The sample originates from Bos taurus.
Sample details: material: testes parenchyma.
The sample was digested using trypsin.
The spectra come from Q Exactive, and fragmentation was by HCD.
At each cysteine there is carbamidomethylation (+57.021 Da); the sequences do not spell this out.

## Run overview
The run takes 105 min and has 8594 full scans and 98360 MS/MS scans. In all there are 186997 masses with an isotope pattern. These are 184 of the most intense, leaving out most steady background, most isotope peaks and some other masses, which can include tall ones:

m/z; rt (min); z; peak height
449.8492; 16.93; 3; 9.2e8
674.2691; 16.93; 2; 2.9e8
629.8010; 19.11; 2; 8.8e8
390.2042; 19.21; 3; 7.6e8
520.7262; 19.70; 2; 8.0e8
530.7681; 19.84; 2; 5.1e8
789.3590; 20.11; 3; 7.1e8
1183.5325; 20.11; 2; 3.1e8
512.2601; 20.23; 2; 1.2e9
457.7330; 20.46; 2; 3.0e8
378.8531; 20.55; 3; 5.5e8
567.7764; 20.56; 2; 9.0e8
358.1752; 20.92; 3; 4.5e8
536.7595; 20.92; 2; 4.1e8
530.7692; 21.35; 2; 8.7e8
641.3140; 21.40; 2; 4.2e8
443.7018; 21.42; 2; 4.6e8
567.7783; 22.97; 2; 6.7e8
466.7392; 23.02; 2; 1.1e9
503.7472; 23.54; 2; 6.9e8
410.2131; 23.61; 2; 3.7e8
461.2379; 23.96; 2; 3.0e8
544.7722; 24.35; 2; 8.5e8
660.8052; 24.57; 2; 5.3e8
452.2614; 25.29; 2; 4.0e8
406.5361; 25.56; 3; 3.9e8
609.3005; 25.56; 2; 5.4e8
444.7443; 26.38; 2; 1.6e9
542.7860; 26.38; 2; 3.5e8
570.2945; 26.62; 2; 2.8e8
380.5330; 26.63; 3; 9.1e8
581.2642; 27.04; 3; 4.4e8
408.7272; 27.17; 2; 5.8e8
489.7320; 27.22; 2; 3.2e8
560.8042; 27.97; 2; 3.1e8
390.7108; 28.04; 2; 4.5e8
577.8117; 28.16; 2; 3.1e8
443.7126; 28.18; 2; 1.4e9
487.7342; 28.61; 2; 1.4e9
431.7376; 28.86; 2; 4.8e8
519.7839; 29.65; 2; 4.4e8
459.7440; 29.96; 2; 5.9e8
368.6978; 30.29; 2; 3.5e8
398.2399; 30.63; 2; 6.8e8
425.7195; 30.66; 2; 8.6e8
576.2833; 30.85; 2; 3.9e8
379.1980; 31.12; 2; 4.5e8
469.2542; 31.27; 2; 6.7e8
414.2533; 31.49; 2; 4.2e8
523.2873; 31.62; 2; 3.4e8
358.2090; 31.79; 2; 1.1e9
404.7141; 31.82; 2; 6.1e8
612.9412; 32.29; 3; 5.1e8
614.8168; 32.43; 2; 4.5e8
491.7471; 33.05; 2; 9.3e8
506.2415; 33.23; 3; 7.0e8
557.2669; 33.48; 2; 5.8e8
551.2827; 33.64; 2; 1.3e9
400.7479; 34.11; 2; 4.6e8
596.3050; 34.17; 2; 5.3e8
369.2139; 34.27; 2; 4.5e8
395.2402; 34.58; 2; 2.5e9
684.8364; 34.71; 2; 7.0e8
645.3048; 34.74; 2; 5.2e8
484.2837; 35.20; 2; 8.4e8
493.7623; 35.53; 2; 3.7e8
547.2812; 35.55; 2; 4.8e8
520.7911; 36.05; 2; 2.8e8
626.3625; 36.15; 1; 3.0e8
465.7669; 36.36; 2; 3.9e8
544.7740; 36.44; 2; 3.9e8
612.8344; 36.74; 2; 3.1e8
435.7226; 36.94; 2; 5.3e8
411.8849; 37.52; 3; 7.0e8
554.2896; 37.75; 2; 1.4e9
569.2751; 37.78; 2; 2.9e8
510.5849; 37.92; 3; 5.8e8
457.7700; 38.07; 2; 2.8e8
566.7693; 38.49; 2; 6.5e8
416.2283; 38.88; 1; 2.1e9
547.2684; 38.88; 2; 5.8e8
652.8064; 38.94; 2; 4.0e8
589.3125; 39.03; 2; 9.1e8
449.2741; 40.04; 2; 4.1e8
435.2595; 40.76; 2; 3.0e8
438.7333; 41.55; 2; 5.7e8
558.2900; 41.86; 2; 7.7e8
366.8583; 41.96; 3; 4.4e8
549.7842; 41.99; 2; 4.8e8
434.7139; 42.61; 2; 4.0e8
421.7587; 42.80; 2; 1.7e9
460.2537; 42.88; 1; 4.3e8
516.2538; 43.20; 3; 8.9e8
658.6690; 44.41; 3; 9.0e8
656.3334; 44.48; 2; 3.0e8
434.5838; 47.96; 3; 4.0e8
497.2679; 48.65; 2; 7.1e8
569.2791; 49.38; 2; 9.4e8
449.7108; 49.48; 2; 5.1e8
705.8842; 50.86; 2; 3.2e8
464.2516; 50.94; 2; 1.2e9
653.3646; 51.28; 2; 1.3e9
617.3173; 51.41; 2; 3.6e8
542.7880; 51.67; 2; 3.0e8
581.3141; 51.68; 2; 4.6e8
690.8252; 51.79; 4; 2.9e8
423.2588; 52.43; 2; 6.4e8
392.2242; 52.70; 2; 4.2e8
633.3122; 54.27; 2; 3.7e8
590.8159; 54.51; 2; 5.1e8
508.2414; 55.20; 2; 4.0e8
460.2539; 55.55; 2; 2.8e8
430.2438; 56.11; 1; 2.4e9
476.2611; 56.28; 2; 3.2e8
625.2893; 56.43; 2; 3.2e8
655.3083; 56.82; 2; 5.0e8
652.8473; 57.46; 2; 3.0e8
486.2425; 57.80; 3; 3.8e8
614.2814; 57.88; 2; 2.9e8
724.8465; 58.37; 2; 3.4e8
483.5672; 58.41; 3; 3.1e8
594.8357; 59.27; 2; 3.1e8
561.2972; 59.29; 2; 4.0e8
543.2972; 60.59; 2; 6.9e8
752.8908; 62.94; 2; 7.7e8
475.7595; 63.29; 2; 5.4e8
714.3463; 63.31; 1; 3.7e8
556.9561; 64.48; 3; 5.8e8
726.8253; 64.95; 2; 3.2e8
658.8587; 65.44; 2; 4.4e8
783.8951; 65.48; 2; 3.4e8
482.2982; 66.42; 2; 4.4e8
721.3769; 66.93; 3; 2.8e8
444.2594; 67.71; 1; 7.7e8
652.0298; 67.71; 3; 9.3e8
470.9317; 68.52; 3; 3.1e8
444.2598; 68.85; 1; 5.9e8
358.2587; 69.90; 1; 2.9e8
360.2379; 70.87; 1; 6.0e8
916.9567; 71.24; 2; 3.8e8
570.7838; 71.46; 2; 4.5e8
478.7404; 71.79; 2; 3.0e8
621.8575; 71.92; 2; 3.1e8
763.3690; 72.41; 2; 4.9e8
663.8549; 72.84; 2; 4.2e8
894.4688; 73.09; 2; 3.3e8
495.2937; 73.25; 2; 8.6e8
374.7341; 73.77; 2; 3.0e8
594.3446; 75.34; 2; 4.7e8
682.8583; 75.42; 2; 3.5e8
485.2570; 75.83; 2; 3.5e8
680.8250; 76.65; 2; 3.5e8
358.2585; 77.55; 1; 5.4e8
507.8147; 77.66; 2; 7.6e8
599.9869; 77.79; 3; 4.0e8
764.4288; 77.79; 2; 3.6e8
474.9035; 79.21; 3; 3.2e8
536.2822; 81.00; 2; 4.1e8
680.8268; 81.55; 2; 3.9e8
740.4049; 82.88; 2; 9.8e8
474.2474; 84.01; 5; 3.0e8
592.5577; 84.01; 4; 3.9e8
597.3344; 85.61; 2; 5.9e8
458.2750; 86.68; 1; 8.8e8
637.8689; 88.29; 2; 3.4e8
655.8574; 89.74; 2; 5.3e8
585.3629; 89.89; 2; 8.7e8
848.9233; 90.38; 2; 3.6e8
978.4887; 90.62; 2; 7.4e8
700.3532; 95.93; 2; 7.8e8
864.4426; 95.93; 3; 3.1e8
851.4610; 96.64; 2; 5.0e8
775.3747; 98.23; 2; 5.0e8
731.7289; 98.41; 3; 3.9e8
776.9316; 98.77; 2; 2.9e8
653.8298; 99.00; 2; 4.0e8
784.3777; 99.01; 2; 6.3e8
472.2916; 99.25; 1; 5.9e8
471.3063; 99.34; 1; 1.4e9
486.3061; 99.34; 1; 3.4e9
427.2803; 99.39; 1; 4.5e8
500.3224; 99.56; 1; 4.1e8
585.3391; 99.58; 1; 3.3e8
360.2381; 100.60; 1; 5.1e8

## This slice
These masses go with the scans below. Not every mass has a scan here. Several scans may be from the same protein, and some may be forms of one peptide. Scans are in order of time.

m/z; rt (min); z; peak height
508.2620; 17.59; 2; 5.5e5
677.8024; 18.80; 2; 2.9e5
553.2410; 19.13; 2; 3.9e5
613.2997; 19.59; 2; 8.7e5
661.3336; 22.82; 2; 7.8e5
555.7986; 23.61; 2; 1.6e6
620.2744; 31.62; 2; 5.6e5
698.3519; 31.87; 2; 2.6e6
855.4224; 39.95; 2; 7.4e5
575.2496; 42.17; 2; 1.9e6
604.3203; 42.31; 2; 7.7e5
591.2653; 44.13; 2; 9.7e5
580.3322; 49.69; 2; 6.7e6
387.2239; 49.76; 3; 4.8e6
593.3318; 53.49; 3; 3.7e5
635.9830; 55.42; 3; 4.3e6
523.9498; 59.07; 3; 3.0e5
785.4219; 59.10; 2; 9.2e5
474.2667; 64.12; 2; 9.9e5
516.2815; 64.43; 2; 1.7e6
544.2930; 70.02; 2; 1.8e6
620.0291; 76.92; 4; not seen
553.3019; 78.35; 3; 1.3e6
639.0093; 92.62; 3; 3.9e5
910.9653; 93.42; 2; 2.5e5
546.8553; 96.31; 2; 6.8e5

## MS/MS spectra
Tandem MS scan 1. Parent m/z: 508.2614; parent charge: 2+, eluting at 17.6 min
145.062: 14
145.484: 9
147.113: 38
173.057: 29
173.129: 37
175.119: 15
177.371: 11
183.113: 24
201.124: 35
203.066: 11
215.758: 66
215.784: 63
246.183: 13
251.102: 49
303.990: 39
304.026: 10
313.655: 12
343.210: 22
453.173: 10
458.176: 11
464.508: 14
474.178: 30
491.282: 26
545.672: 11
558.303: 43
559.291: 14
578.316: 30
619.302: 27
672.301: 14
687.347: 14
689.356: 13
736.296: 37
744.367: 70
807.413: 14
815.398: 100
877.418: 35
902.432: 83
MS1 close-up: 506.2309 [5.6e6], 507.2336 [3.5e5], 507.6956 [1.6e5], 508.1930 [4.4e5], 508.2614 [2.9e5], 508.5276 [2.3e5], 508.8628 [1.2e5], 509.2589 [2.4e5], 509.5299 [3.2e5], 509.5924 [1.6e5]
Rank 1: ISAGESQPAR
ID confidence: very strong
Fragment annotation:
m/z 173.13: a2
m/z 175.12: y1
m/z 183.11: b2-H2O
m/z 201.12: b2
m/z 343.21: y3
m/z 558.30: y5
m/z 687.35: y6
m/z 744.37: y7
m/z 815.40: y8
m/z 902.43: y9

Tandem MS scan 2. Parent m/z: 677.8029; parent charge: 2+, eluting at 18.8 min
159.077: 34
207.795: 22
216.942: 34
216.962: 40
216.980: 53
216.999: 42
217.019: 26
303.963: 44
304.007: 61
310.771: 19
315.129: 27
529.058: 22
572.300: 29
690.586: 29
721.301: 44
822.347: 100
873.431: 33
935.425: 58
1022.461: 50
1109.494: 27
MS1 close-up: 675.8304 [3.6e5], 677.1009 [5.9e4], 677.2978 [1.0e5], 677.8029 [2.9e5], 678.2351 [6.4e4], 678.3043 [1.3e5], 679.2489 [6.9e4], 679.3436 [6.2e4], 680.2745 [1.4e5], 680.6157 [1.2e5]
Rank 1: SASSSLTSDQDEK
ID confidence: very strong
Fragment annotation:
m/z 159.08: b2
m/z 315.13: b4-H2O
m/z 721.30: y6
m/z 822.35: y7
m/z 935.43: y8
m/z 1022.46: y9
m/z 1109.49: y10

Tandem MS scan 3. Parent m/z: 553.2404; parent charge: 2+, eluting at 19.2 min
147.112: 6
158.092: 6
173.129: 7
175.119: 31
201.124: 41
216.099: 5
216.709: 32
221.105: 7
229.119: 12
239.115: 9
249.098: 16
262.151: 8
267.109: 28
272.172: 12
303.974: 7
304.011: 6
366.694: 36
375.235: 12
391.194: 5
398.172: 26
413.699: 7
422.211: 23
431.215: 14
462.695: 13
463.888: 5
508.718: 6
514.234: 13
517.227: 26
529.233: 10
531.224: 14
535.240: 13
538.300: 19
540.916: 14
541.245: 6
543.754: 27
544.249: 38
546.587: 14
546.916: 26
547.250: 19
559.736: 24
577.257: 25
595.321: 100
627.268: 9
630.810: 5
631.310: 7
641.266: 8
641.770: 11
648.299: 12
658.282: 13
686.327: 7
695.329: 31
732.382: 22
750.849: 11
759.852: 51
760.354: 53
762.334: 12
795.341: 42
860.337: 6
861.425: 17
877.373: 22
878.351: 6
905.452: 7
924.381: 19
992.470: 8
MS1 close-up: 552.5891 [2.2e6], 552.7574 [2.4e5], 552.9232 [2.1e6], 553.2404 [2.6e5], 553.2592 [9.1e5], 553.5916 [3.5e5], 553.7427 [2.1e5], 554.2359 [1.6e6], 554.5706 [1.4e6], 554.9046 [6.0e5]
Rank 1: DLDNAGESER
ID confidence: very strong
Fragment annotation:
m/z 158.09: y1-NH3
m/z 175.12: y1
m/z 201.12: a2
m/z 229.12: b2
m/z 391.19: y3
m/z 529.23: b5
m/z 577.26: y5
m/z 648.30: y6
m/z 762.33: y7
m/z 860.34: y8-NH3
m/z 877.37: y8

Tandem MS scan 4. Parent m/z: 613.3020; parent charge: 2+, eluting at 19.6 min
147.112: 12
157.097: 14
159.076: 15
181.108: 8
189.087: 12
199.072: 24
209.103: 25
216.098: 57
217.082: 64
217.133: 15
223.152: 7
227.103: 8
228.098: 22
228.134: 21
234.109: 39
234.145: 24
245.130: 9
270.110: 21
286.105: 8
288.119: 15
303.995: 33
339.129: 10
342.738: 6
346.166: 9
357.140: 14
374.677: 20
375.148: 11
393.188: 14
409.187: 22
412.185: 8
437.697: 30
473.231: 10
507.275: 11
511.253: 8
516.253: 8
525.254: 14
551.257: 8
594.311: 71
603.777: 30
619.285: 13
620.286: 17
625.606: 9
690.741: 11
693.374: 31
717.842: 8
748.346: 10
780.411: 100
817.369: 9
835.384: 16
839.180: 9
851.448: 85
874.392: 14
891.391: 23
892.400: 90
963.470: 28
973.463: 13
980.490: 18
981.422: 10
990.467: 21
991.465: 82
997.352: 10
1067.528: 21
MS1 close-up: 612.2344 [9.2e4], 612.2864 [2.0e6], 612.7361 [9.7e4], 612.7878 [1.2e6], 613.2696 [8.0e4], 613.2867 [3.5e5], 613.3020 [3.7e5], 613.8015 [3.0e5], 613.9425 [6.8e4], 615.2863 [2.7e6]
Rank 1: ASSEASVSSSVSK
ID confidence: very strong
Fragment annotation:
m/z 147.11: y1
m/z 159.08: b2
m/z 228.10: b3-H2O
m/z 234.15: y2
m/z 270.11: int(SEA-H2O)
m/z 288.12: int(SEA)
m/z 357.14: b4-H2O
m/z 375.15: b4
m/z 507.28: y5
m/z 525.25: y11-H2O++
m/z 594.31: y6
m/z 693.37: y7
m/z 780.41: y8
m/z 851.45: y9
m/z 963.47: y10-NH3
m/z 980.49: y10
m/z 1067.53: y11

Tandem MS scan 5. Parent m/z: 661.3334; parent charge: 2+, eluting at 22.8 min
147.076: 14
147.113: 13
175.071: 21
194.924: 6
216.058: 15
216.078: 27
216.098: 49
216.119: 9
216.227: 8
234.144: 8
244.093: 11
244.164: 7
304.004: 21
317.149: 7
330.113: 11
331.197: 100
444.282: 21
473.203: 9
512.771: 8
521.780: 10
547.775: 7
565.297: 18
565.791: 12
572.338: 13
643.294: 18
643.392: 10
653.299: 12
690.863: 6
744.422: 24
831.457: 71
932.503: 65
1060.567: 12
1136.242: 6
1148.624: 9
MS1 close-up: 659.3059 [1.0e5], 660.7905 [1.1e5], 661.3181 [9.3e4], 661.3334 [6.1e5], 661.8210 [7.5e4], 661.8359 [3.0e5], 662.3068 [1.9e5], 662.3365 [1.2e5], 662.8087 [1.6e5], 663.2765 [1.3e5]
Rank 1: SSSQTSTAQLPSK
ID confidence: very strong
Fragment annotation:
m/z 147.08: a2
m/z 147.11: y1
m/z 175.07: b2
m/z 216.10: int(SQ)
m/z 234.14: y2
m/z 244.09: b3-H2O
m/z 331.20: y3
m/z 444.28: y4
m/z 473.20: b5-H2O
m/z 521.78: y10-H2O++
m/z 565.30: y11-H2O++
m/z 565.79: y11-NH3++
m/z 572.34: y5
m/z 744.42: y7
m/z 831.46: y8
m/z 932.50: y9
m/z 1060.57: y10

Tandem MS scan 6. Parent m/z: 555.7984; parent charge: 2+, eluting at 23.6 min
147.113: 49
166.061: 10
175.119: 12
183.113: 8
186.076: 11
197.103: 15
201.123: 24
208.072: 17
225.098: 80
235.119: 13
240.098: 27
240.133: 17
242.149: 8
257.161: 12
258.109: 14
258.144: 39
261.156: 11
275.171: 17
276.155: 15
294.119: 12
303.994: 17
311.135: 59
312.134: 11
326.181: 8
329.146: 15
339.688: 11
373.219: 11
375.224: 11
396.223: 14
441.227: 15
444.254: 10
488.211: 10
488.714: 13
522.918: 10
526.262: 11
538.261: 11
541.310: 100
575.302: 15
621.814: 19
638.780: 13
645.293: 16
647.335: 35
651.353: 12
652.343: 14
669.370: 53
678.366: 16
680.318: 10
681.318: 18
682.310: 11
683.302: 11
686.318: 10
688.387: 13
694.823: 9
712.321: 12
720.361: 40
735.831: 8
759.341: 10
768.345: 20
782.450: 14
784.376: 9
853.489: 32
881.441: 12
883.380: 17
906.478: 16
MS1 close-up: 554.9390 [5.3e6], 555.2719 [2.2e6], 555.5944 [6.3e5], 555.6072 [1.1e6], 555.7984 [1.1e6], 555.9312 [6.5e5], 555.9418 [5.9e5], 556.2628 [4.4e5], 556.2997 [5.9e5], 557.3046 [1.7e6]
Rank 1: EQAIQPAPTR
ID confidence: very strong
Fragment annotation:
m/z 175.12: y1
m/z 240.10: b2-H2O
m/z 258.11: b2
m/z 311.14: b3-H2O
m/z 326.18: y6-H2O++
m/z 329.15: b3
m/z 373.22: y3
m/z 444.25: y4
m/z 541.31: y5
m/z 651.35: y6-H2O
m/z 652.34: y6-NH3
m/z 669.37: y6
m/z 720.36: b7-H2O
m/z 782.45: y7
m/z 853.49: y8

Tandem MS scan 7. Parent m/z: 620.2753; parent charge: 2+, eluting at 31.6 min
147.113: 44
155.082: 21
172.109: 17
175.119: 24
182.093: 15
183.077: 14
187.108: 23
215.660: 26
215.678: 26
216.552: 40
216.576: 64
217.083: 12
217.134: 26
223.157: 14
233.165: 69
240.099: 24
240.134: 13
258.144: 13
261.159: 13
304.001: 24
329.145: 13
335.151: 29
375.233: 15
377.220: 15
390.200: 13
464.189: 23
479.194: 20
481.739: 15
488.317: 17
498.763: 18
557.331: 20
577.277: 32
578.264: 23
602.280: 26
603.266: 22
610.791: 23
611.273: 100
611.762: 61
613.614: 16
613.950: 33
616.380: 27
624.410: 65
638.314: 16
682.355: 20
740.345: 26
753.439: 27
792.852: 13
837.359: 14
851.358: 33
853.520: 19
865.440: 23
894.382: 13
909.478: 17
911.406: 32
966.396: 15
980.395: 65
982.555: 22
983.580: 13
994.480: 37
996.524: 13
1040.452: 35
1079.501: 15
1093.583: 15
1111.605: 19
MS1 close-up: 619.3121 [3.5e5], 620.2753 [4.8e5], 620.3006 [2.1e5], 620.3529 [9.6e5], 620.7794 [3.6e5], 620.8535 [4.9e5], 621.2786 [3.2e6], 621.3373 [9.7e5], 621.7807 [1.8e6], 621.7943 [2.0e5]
Rank 1: QAEGNYLECR
ID confidence: very strong
Fragment annotation:
m/z 172.11: a2
m/z 175.12: y1
m/z 182.09: b2-H2O
m/z 183.08: b2-NH3
m/z 329.15: b3
m/z 335.15: y2
m/z 464.19: y3
m/z 577.28: y4
m/z 611.27: precursor-H2O++
m/z 611.76: precursor-NH3++
m/z 740.35: y5
m/z 837.36: y6-NH3
m/z 894.38: y7-NH3
m/z 911.41: y7
m/z 1040.45: y8

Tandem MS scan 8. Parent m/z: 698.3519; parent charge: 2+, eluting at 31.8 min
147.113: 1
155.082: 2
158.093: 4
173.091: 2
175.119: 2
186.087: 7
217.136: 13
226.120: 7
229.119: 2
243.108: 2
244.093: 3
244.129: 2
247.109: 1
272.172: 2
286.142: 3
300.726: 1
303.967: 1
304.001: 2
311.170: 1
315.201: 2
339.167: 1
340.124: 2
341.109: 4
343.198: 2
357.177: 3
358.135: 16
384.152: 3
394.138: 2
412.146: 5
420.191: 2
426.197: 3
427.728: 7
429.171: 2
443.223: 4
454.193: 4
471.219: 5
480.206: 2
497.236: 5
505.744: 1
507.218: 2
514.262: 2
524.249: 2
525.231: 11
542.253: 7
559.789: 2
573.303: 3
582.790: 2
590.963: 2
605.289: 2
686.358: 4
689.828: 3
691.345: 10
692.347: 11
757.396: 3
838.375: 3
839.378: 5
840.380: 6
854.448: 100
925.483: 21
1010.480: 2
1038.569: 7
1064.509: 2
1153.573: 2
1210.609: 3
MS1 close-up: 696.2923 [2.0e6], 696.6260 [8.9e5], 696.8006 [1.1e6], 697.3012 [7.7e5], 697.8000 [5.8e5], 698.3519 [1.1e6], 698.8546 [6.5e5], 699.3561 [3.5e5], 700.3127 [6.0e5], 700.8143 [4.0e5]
Rank 1: NAGDLAPAGGAASAPR
ID confidence: very strong
Fragment annotation:
m/z 158.09: a2
m/z 175.12: y1
m/z 186.09: b2
m/z 226.12: int(PAG)
m/z 229.12: int(DL)
m/z 243.11: b3
m/z 244.09: int(AGD)
m/z 272.17: y2
m/z 286.14: int(GDL)
m/z 340.12: b4-H2O
m/z 341.11: b4-NH3
m/z 357.18: int(AGDL)
m/z 358.14: b4
m/z 427.73: y10++
m/z 443.22: a5
m/z 454.19: b5-NH3
m/z 471.22: b5
m/z 514.26: a6
m/z 524.25: b6-H2O
m/z 525.23: b6-NH3
m/z 542.25: b6
m/z 686.36: y8
m/z 757.40: y9
m/z 854.45: y10
m/z 925.48: y11
m/z 1038.57: y12
m/z 1210.61: y14

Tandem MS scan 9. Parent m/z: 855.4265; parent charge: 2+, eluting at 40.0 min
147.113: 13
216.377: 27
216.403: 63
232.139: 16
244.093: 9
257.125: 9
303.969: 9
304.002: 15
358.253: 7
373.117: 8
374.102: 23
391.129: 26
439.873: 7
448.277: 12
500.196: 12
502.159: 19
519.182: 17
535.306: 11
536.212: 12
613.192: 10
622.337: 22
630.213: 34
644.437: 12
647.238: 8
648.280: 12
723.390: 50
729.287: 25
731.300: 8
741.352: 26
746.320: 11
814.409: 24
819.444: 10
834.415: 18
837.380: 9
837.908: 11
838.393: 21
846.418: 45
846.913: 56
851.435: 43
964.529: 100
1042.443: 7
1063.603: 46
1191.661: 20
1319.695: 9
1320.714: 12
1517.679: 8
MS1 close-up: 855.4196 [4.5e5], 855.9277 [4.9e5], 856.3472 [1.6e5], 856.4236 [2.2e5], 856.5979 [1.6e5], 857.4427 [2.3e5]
Rank 1: QDM(ox)QQVLQTSSSTLK
ID confidence: very strong
Fragment annotation:
m/z 147.11: y1
m/z 244.09: b2
m/z 257.13: int(QQ)
m/z 373.12: b3-H2O
m/z 374.10: b3-NH3
m/z 391.13: b3
m/z 448.28: y4
m/z 502.16: b4-NH3
m/z 519.18: b4
m/z 535.31: y5
m/z 622.34: y6
m/z 630.21: b5-NH3
m/z 647.24: b5
m/z 723.39: y7
m/z 729.29: b6-NH3
m/z 746.32: b6
m/z 834.42: y8-NH3
m/z 846.42: precursor-H2O++
m/z 846.91: precursor-NH3++
m/z 851.44: y8
m/z 964.53: y9
m/z 1063.60: y10
m/z 1191.66: y11
m/z 1319.70: y12

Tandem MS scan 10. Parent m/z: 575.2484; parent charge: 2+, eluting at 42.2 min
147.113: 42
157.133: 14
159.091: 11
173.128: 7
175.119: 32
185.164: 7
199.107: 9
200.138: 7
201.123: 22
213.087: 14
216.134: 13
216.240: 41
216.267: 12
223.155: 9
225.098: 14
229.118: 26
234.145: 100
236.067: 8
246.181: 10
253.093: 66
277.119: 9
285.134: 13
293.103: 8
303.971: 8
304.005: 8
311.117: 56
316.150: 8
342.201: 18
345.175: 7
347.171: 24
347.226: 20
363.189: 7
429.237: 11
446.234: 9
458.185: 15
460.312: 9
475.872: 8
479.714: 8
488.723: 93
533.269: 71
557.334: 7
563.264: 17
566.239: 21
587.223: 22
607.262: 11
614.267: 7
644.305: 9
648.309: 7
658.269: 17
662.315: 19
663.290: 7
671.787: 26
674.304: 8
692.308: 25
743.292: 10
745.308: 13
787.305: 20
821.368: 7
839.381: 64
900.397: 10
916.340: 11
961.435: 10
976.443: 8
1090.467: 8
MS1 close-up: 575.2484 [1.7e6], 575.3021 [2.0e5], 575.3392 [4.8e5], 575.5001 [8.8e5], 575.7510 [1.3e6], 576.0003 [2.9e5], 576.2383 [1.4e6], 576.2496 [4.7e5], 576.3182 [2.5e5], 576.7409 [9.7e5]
Rank 1: (ac)-MHFEAEESK
ID confidence: very strong
Fragment annotation:
m/z 147.11: y1
m/z 216.13: y2-H2O
m/z 234.15: y2
m/z 277.12: int(FE)
m/z 285.13: int(HF)
m/z 293.10: b2-H2O
m/z 311.12: b2
m/z 345.18: y3-H2O
m/z 363.19: y3
m/z 458.19: b3
m/z 479.71: y8-H2O++
m/z 488.72: y8++
m/z 563.26: y5
m/z 566.24: precursor-H2O++
m/z 587.22: b4
m/z 658.27: b5
m/z 674.30: y6-H2O
m/z 692.31: y6
m/z 787.31: b6
m/z 821.37: y7-H2O
m/z 839.38: y7
m/z 916.34: b7
m/z 976.44: y8

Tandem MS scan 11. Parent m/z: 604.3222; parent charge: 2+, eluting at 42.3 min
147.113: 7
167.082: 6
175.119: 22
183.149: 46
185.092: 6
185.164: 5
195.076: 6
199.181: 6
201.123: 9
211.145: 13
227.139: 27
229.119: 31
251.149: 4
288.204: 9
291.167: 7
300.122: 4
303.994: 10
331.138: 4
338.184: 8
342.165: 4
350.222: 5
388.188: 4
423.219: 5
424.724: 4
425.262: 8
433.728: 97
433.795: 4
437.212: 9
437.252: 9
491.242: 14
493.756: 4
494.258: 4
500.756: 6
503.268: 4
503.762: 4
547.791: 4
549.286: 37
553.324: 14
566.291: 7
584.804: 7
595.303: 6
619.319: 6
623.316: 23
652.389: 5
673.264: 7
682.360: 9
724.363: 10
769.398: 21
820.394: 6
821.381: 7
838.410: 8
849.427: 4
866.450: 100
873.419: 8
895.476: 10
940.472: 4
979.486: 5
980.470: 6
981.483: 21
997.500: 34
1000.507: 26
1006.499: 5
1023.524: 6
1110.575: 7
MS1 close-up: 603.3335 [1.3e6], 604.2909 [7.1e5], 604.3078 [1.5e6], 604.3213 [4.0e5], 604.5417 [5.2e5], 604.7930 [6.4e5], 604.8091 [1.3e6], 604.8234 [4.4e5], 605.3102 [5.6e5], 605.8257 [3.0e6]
Rank 1: PIGNTFSTVSGK
ID confidence: moderate
Fragment annotation:
m/z 147.11: y1
m/z 183.15: a2
m/z 211.15: b2
m/z 291.17: y3
m/z 940.47: y9
m/z 979.49: y10-H2O
m/z 980.47: y10-NH3
m/z 997.50: y10
m/z 1110.58: y11

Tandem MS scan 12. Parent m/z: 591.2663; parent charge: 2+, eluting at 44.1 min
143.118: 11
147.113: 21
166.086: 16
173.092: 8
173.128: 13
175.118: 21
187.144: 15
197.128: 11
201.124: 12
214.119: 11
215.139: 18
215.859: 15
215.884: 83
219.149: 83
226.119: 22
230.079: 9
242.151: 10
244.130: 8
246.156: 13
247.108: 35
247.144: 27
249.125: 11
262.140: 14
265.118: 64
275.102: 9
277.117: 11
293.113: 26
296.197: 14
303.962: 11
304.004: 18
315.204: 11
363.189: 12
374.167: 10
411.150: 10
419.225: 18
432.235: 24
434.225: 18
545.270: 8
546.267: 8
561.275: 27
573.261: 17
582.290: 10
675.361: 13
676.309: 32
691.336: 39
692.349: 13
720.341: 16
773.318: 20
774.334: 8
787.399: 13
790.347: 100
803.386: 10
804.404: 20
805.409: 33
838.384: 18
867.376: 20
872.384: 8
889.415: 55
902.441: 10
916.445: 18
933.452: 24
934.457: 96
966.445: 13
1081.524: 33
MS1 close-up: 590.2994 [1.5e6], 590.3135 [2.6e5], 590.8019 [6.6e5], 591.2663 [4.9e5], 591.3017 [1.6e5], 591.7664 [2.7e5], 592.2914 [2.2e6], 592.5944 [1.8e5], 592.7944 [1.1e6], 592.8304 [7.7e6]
Rank 1: EYVNDEWAR
ID confidence: very strong
Fragment annotation:
m/z 175.12: y1
m/z 246.16: y2
m/z 265.12: a2
m/z 275.10: b2-H2O
m/z 293.11: b2
m/z 374.17: b3-H2O
m/z 432.24: y3
m/z 561.28: y4
m/z 676.31: y5
m/z 773.32: y6-NH3
m/z 790.35: y6
m/z 872.38: y7-NH3
m/z 889.42: y7
Apparently also in the isolation window: VFEELQATDK (2+, m/z 590.30): y1 147.11, b2 247.14, y2 262.14, y3 363.19, y4 434.23, y7 804.40, y8 933.45

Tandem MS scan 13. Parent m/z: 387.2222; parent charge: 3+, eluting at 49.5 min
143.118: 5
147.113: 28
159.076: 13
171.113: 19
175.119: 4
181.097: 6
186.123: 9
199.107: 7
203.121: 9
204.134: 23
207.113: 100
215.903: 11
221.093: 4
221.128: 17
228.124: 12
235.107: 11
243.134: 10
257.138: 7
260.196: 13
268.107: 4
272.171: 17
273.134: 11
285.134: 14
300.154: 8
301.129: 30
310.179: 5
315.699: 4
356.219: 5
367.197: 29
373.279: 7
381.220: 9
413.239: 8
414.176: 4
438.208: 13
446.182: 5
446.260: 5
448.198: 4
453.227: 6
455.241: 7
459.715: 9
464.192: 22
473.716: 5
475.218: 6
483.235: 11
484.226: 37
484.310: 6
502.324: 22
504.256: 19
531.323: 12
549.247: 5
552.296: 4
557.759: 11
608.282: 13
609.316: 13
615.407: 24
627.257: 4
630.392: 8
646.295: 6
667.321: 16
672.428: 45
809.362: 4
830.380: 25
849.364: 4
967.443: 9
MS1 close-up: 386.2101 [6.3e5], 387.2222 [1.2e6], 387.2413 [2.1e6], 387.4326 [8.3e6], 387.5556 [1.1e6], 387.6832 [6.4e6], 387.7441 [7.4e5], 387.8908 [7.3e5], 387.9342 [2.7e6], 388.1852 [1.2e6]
Rank 1: EGLVMVEVRK
ID confidence: strong
Fragment annotation:
m/z 147.11: y1
m/z 159.08: a2
m/z 300.15: b3
m/z 315.70: y5++
m/z 381.22: y6++
m/z 531.32: y4
m/z 630.39: y5
Apparently also in the isolation window: AYPTFHYYHYGK (4+, m/z 387.43): y2 204.13, b2 235.11, y3 367.20, y4 504.26, y5 667.32, y6 830.38, y7 967.44

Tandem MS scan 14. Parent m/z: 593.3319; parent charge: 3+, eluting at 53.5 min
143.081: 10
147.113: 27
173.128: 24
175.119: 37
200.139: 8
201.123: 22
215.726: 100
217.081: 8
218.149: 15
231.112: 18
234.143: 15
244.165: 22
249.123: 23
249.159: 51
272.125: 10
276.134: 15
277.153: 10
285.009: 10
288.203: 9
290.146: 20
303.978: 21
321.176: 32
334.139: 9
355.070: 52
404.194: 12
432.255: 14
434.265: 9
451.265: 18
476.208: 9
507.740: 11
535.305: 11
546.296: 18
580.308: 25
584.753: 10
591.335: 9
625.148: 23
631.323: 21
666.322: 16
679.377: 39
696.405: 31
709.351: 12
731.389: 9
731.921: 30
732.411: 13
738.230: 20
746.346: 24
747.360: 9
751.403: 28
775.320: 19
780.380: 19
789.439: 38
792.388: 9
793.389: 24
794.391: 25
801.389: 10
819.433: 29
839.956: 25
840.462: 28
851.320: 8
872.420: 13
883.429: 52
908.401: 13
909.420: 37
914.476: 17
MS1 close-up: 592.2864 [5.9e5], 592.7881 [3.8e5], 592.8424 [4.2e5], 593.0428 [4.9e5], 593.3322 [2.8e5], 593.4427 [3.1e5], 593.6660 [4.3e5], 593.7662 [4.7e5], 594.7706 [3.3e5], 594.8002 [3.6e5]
Rank 1: VTDAPIHITRDELVAK
ID confidence: very strong
Fragment annotation:
m/z 147.11: y1
m/z 173.13: a2
m/z 200.14: y2-H2O
m/z 201.12: b2
m/z 218.15: y2
m/z 591.34: y10++
m/z 696.41: y12++
m/z 731.39: b13++
m/z 731.92: y13++
m/z 789.44: y14++
m/z 839.96: y15++
m/z 840.46: y15++ iso1

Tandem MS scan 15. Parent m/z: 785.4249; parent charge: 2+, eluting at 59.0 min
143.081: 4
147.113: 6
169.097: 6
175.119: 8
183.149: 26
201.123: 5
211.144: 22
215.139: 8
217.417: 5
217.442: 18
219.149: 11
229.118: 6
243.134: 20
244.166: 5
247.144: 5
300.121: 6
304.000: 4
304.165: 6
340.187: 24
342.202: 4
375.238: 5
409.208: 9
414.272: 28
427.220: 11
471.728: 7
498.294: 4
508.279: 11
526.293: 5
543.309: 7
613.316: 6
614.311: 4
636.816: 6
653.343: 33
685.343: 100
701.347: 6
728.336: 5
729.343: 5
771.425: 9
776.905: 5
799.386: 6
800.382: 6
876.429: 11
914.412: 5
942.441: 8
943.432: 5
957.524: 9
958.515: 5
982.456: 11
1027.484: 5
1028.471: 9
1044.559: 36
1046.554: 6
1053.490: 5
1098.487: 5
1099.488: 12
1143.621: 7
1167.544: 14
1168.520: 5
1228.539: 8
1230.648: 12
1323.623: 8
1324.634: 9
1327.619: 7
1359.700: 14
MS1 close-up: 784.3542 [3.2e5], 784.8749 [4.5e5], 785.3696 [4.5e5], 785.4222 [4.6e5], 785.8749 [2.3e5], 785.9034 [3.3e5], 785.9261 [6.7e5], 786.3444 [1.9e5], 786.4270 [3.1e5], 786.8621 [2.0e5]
Rank 1: PLESVSSVEVEPAVK
ID confidence: very strong
Fragment annotation:
m/z 147.11: y1
m/z 183.15: a2
m/z 211.14: b2
m/z 340.19: b3
m/z 409.21: b4-H2O
m/z 414.27: y4
m/z 427.22: b4
m/z 498.29: a5
m/z 508.28: b5-H2O
m/z 526.29: b5
m/z 543.31: y5
m/z 613.32: b6
m/z 771.43: y7
m/z 776.91: precursor-NH3++
m/z 957.52: y9
m/z 1044.56: y10
m/z 1143.62: y11
m/z 1230.65: y12
m/z 1359.70: y13

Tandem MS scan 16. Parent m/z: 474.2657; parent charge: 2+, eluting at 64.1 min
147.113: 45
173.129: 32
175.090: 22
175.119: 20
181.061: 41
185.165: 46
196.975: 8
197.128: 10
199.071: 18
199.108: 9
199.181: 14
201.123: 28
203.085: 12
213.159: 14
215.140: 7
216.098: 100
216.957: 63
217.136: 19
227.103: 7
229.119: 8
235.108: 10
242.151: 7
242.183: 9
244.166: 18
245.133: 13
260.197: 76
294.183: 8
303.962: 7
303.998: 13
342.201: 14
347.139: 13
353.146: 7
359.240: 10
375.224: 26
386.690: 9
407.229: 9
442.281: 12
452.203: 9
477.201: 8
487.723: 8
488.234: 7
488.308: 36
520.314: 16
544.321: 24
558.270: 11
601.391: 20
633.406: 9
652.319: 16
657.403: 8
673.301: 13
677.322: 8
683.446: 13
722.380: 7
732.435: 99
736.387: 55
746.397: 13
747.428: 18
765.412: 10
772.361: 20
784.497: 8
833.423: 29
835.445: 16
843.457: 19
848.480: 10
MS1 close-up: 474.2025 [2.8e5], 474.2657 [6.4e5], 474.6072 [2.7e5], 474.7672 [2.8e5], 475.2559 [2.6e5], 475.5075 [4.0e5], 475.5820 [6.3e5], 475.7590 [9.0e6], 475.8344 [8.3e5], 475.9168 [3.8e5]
Rank 1: SQMILDLK
ID confidence: very strong
Fragment annotation:
m/z 147.11: y1
m/z 199.07: b2-NH3
m/z 216.10: b2
m/z 260.20: y2
m/z 342.20: int(ILD)
m/z 347.14: b3
m/z 375.22: y3
m/z 488.31: y4
m/z 601.39: y5
m/z 732.44: y6

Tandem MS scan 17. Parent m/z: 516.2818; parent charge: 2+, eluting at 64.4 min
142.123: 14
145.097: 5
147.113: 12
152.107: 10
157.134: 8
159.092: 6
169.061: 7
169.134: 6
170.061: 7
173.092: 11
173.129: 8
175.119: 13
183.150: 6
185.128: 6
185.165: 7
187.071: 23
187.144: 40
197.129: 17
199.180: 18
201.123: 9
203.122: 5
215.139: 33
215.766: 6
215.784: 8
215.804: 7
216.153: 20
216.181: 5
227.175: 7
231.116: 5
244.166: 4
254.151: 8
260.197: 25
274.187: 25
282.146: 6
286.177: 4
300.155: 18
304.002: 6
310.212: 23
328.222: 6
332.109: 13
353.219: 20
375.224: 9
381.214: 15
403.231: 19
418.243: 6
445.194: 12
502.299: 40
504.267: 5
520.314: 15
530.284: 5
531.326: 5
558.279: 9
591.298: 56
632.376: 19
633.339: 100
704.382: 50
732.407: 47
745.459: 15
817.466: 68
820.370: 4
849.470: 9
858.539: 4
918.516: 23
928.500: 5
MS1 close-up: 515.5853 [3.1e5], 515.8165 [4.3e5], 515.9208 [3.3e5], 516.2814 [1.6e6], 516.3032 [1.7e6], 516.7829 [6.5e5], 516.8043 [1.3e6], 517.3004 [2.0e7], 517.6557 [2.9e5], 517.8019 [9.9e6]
Compared with scan 13, the neutral mass is about 128.10 Da lighter. Shared peaks include that scan's b3. Moved by the same mass: scan 13's y4 to 403.23 (y3 here), y5 to 502.30 (y4 here).
Rank 1: EGLVMVEVR
ID confidence: very strong
Fragment annotation:
m/z 169.06: b2-H2O
m/z 175.12: y1
m/z 187.07: b2
m/z 274.19: y2
m/z 282.15: b3-H2O
m/z 300.16: b3
m/z 381.21: b4-H2O
m/z 403.23: y3
m/z 502.30: y4
m/z 633.34: y5
m/z 732.41: y6
Apparently also in the isolation window: LTLISEDIK (2+, m/z 516.30): y1 147.11, b2 215.14, y2 260.20, b3 328.22, y3 375.22, y4 504.27, y5 591.30, y6 704.38, y7 817.47, y8 918.52

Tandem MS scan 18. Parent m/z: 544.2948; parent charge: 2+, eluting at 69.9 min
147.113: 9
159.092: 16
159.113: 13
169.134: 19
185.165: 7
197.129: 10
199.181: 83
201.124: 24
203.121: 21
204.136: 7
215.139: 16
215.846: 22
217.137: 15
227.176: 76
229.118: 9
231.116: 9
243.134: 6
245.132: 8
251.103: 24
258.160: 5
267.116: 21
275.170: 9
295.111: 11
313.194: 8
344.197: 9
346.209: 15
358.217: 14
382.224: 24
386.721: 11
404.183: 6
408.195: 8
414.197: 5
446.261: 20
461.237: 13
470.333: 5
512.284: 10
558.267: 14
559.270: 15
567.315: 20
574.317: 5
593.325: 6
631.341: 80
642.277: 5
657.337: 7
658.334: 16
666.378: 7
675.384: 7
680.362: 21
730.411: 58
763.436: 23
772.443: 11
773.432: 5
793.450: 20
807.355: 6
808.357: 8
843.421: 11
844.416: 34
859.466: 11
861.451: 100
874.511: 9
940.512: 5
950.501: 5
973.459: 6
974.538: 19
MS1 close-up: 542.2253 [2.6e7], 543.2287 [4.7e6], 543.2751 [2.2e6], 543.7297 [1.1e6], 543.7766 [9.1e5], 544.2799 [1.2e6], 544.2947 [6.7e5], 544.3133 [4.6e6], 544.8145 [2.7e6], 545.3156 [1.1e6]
Rank 1: DISPFGNIPK
ID confidence: strong
Fragment annotation:
m/z 147.11: y1
m/z 201.12: a2
m/z 229.12: b2
m/z 386.72: y7++
m/z 675.38: y6
m/z 772.44: y7
m/z 844.42: b8
m/z 859.47: y8
Apparently also in the isolation window: M(ox)FLSFPTTK (2+, m/z 544.28): b2 295.11, b3 408.20, y4 446.26, y5 593.33, y6 680.36, y7 793.45, y8 940.51

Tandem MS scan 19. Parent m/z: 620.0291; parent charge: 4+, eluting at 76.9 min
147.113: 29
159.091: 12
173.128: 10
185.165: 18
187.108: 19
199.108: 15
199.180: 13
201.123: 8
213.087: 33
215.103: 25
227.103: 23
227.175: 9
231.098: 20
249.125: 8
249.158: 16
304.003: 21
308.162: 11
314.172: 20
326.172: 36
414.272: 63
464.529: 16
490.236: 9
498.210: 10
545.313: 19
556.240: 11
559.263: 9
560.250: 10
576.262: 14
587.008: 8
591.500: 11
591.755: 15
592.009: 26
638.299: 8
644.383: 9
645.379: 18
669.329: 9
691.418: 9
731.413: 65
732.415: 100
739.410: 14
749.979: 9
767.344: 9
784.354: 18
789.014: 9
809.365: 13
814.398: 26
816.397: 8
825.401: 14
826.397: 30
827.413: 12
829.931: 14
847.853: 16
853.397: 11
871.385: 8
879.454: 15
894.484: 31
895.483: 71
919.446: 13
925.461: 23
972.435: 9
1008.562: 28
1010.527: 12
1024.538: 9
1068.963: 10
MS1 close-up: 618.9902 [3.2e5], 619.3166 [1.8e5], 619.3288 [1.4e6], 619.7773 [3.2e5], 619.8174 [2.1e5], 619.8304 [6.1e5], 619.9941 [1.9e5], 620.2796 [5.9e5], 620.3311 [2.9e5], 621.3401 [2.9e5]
Rank 1: LPEFADWAHQHGDTSDIM(ox)FDK via the M+1 peak
ID confidence: strong
Fragment annotation:
m/z 147.11: y1
m/z 159.09: immonium W
m/z 556.24: y4
m/z 669.33: y5
m/z 784.35: y6
m/z 809.37: y14++
m/z 871.39: y7
m/z 972.44: y8
m/z 1068.96: y18++

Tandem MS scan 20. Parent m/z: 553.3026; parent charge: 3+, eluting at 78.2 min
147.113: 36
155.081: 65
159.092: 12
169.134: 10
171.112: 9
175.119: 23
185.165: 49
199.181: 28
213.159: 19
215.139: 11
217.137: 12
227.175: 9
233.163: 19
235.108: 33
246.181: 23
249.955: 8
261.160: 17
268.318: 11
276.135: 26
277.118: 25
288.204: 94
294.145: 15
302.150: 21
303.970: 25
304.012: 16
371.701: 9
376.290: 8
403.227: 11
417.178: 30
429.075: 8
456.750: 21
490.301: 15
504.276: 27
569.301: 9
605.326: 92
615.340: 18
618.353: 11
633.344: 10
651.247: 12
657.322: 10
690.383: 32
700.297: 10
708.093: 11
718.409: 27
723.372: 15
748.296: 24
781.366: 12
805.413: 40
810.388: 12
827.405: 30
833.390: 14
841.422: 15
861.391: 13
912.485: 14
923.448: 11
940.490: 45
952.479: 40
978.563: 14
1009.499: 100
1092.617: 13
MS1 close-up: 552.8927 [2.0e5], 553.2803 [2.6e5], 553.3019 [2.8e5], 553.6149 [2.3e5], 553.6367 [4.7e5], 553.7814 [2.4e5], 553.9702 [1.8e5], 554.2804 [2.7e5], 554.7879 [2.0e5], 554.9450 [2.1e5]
Rank 1: VLSEHGFGLITTDIR
ID confidence: very strong
Fragment annotation:
m/z 175.12: y1
m/z 185.17: a2
m/z 213.16: b2
m/z 288.20: y2
m/z 403.23: y3
m/z 504.28: y4
m/z 605.33: y5
m/z 615.34: y11++
m/z 718.41: y6
m/z 723.37: y13++
m/z 827.41: b8
m/z 940.49: b9
m/z 1092.62: y10

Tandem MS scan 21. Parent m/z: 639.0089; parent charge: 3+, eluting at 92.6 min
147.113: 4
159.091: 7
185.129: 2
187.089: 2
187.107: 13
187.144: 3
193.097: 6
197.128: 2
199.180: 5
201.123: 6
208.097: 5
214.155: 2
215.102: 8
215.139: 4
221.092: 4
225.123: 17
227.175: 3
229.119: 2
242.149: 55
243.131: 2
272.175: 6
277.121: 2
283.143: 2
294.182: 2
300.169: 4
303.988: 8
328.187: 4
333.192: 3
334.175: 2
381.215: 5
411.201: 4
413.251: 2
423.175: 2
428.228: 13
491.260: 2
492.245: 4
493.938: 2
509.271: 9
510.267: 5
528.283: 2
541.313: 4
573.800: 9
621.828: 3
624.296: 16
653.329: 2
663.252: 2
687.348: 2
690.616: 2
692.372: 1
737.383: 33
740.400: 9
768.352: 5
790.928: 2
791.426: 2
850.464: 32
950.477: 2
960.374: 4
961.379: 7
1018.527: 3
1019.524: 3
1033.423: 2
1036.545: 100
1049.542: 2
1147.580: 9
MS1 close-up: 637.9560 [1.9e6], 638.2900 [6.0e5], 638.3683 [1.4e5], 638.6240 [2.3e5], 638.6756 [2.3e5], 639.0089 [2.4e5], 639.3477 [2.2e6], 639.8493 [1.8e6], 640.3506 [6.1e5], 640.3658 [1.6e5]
Rank 1: GYLTPSSAQEHLIALWK via the M+1 peak
ID confidence: weak
Fragment annotation:
m/z 147.11: y1
m/z 159.09: immonium W
m/z 193.10: a2
m/z 221.09: b2
m/z 333.19: y2
m/z 334.18: b3
m/z 740.40: y13++
m/z 790.93: y14++
m/z 791.43: y14++ iso1

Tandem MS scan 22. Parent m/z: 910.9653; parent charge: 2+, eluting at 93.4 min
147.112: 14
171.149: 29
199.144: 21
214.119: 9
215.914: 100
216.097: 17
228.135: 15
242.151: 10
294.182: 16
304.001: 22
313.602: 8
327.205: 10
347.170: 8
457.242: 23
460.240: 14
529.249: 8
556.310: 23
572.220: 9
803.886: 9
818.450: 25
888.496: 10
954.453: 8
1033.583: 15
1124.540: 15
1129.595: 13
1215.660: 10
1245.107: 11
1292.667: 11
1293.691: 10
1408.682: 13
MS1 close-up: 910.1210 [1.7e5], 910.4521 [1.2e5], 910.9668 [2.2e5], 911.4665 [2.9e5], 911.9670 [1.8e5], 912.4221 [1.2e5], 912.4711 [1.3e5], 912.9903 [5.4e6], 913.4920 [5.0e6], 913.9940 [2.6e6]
Rank 1: VVNTDYNQFAIVYFK
ID confidence: very strong
Fragment annotation:
m/z 147.11: y1
m/z 171.15: a2
m/z 199.14: b2
m/z 294.18: y2
m/z 347.17: int(QFA)
m/z 457.24: y3
m/z 556.31: y4
m/z 1129.60: y9
m/z 1292.67: y10

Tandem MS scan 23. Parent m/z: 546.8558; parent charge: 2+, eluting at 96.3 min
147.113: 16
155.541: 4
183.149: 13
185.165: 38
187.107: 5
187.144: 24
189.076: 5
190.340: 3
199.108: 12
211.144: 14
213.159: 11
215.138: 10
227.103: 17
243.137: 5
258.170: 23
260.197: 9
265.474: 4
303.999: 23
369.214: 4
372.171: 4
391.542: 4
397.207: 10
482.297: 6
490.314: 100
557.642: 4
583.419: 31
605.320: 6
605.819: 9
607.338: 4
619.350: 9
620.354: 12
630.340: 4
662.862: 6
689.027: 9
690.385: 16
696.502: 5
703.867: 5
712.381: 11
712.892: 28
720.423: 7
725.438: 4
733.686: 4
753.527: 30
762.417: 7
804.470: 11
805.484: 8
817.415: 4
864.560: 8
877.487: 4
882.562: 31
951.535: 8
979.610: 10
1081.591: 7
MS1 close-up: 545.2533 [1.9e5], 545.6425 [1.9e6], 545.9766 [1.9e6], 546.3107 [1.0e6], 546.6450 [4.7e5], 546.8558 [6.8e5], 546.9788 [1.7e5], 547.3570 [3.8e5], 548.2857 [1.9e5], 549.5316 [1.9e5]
Rank 1: LPEGIPLLLK
ID confidence: very strong
Fragment annotation:
m/z 147.11: y1
m/z 183.15: a2
m/z 199.11: int(PE-CO)
m/z 211.14: b2
m/z 227.10: int(PE)
m/z 260.20: y2
m/z 369.21: a4
m/z 397.21: b4
m/z 490.31: y9++
m/z 583.42: y5
m/z 607.34: b6
m/z 696.50: y6
m/z 720.42: b7
m/z 753.53: y7
m/z 864.56: y8-H2O
m/z 882.56: y8
m/z 979.61: y9

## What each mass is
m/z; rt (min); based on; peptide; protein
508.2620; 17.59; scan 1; ISAGESQPAR; PRRC2C
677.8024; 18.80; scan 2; SASSSLTSDQDEK; PRRC2C
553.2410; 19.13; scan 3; DLDNAGESER; POLR1A
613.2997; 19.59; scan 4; ASSEASVSSSVSK; CDKN2AIP
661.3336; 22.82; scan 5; SSSQTSTAQLPSK; CDKN2AIP
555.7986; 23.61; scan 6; EQAIQPAPTR; SH3D19
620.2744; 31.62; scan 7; QAEGNYLECR; SH3D19
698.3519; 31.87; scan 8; NAGDLAPAGGAASAPR; CDKN2AIP
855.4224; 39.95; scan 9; QDM(ox)QQVLQTSSSTLK; GPC5
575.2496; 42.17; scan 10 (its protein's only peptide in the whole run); (ac)-MHFEAEESK; TNFAIP8 (rests on one peptide)
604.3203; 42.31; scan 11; PIGNTFSTVSGK (uncertain); SH3D19, if the peptide is right
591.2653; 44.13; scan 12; EYVNDEWAR; SH3D19
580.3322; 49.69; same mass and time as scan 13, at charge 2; EGLVMVEVRK; SND1
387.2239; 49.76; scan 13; EGLVMVEVRK; SND1
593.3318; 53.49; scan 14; VTDAPIHITRDELVAK; CDKN2AIP
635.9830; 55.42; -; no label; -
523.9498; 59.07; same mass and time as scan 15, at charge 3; PLESVSSVEVEPAVK; PRRC2C
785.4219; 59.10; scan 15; PLESVSSVEVEPAVK; PRRC2C
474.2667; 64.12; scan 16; SQMILDLK; TXNDC15
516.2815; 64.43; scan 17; EGLVMVEVR; SND1
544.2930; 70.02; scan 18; DISPFGNIPK; GPC5
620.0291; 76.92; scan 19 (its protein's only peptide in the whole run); LPEFADWAHQHGDTSDIM(ox)FDK via the M+1 peak; BOLA-DMA (rests on one peptide)
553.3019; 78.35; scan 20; VLSEHGFGLITTDIR; MSRA
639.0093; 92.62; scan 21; GYLTPSSAQEHLIALWK via the M+1 peak (only a guess); POLR1A, if the peptide is right
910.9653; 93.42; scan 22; VVNTDYNQFAIVYFK; LCN2
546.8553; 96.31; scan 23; LPEGIPLLLK; MTTP

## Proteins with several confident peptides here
- Scans 1, 2 and 15: 3 peptides of Proline rich coiled-coil 2C (PRRC2C, G3X6B2). These scans cover residues 186-198, 918-927 and 1112-1126 of its 2878 residues.
- Scans 4, 5, 8 and 14: 4 peptides of CDKN2A interacting protein (CDKN2AIP, F1MTI2). These scans cover residues 208-223, 275-290, 489-501 and 565-577 of its 746 residues.
- Scans 6, 7 and 12: 3 peptides of SH3 domain containing 19 (SH3D19, A0AAA9S1V3). These scans cover residues 515-524, 718-727 and 872-880 of its 1060 residues. Scan 11 may belong here too.
- Scans 9 and 18: 2 peptides of Glypican 5 (GPC5, A0AAA9TLA8). These scans cover residues 83-97 and 200-209 of its 613 residues.
- Scans 13 and 17: 2 peptides of Staphylococcal nuclease domain-containing protein 1 (SND1, Q863B3). These scans cover residues 858-867 of its 910 residues.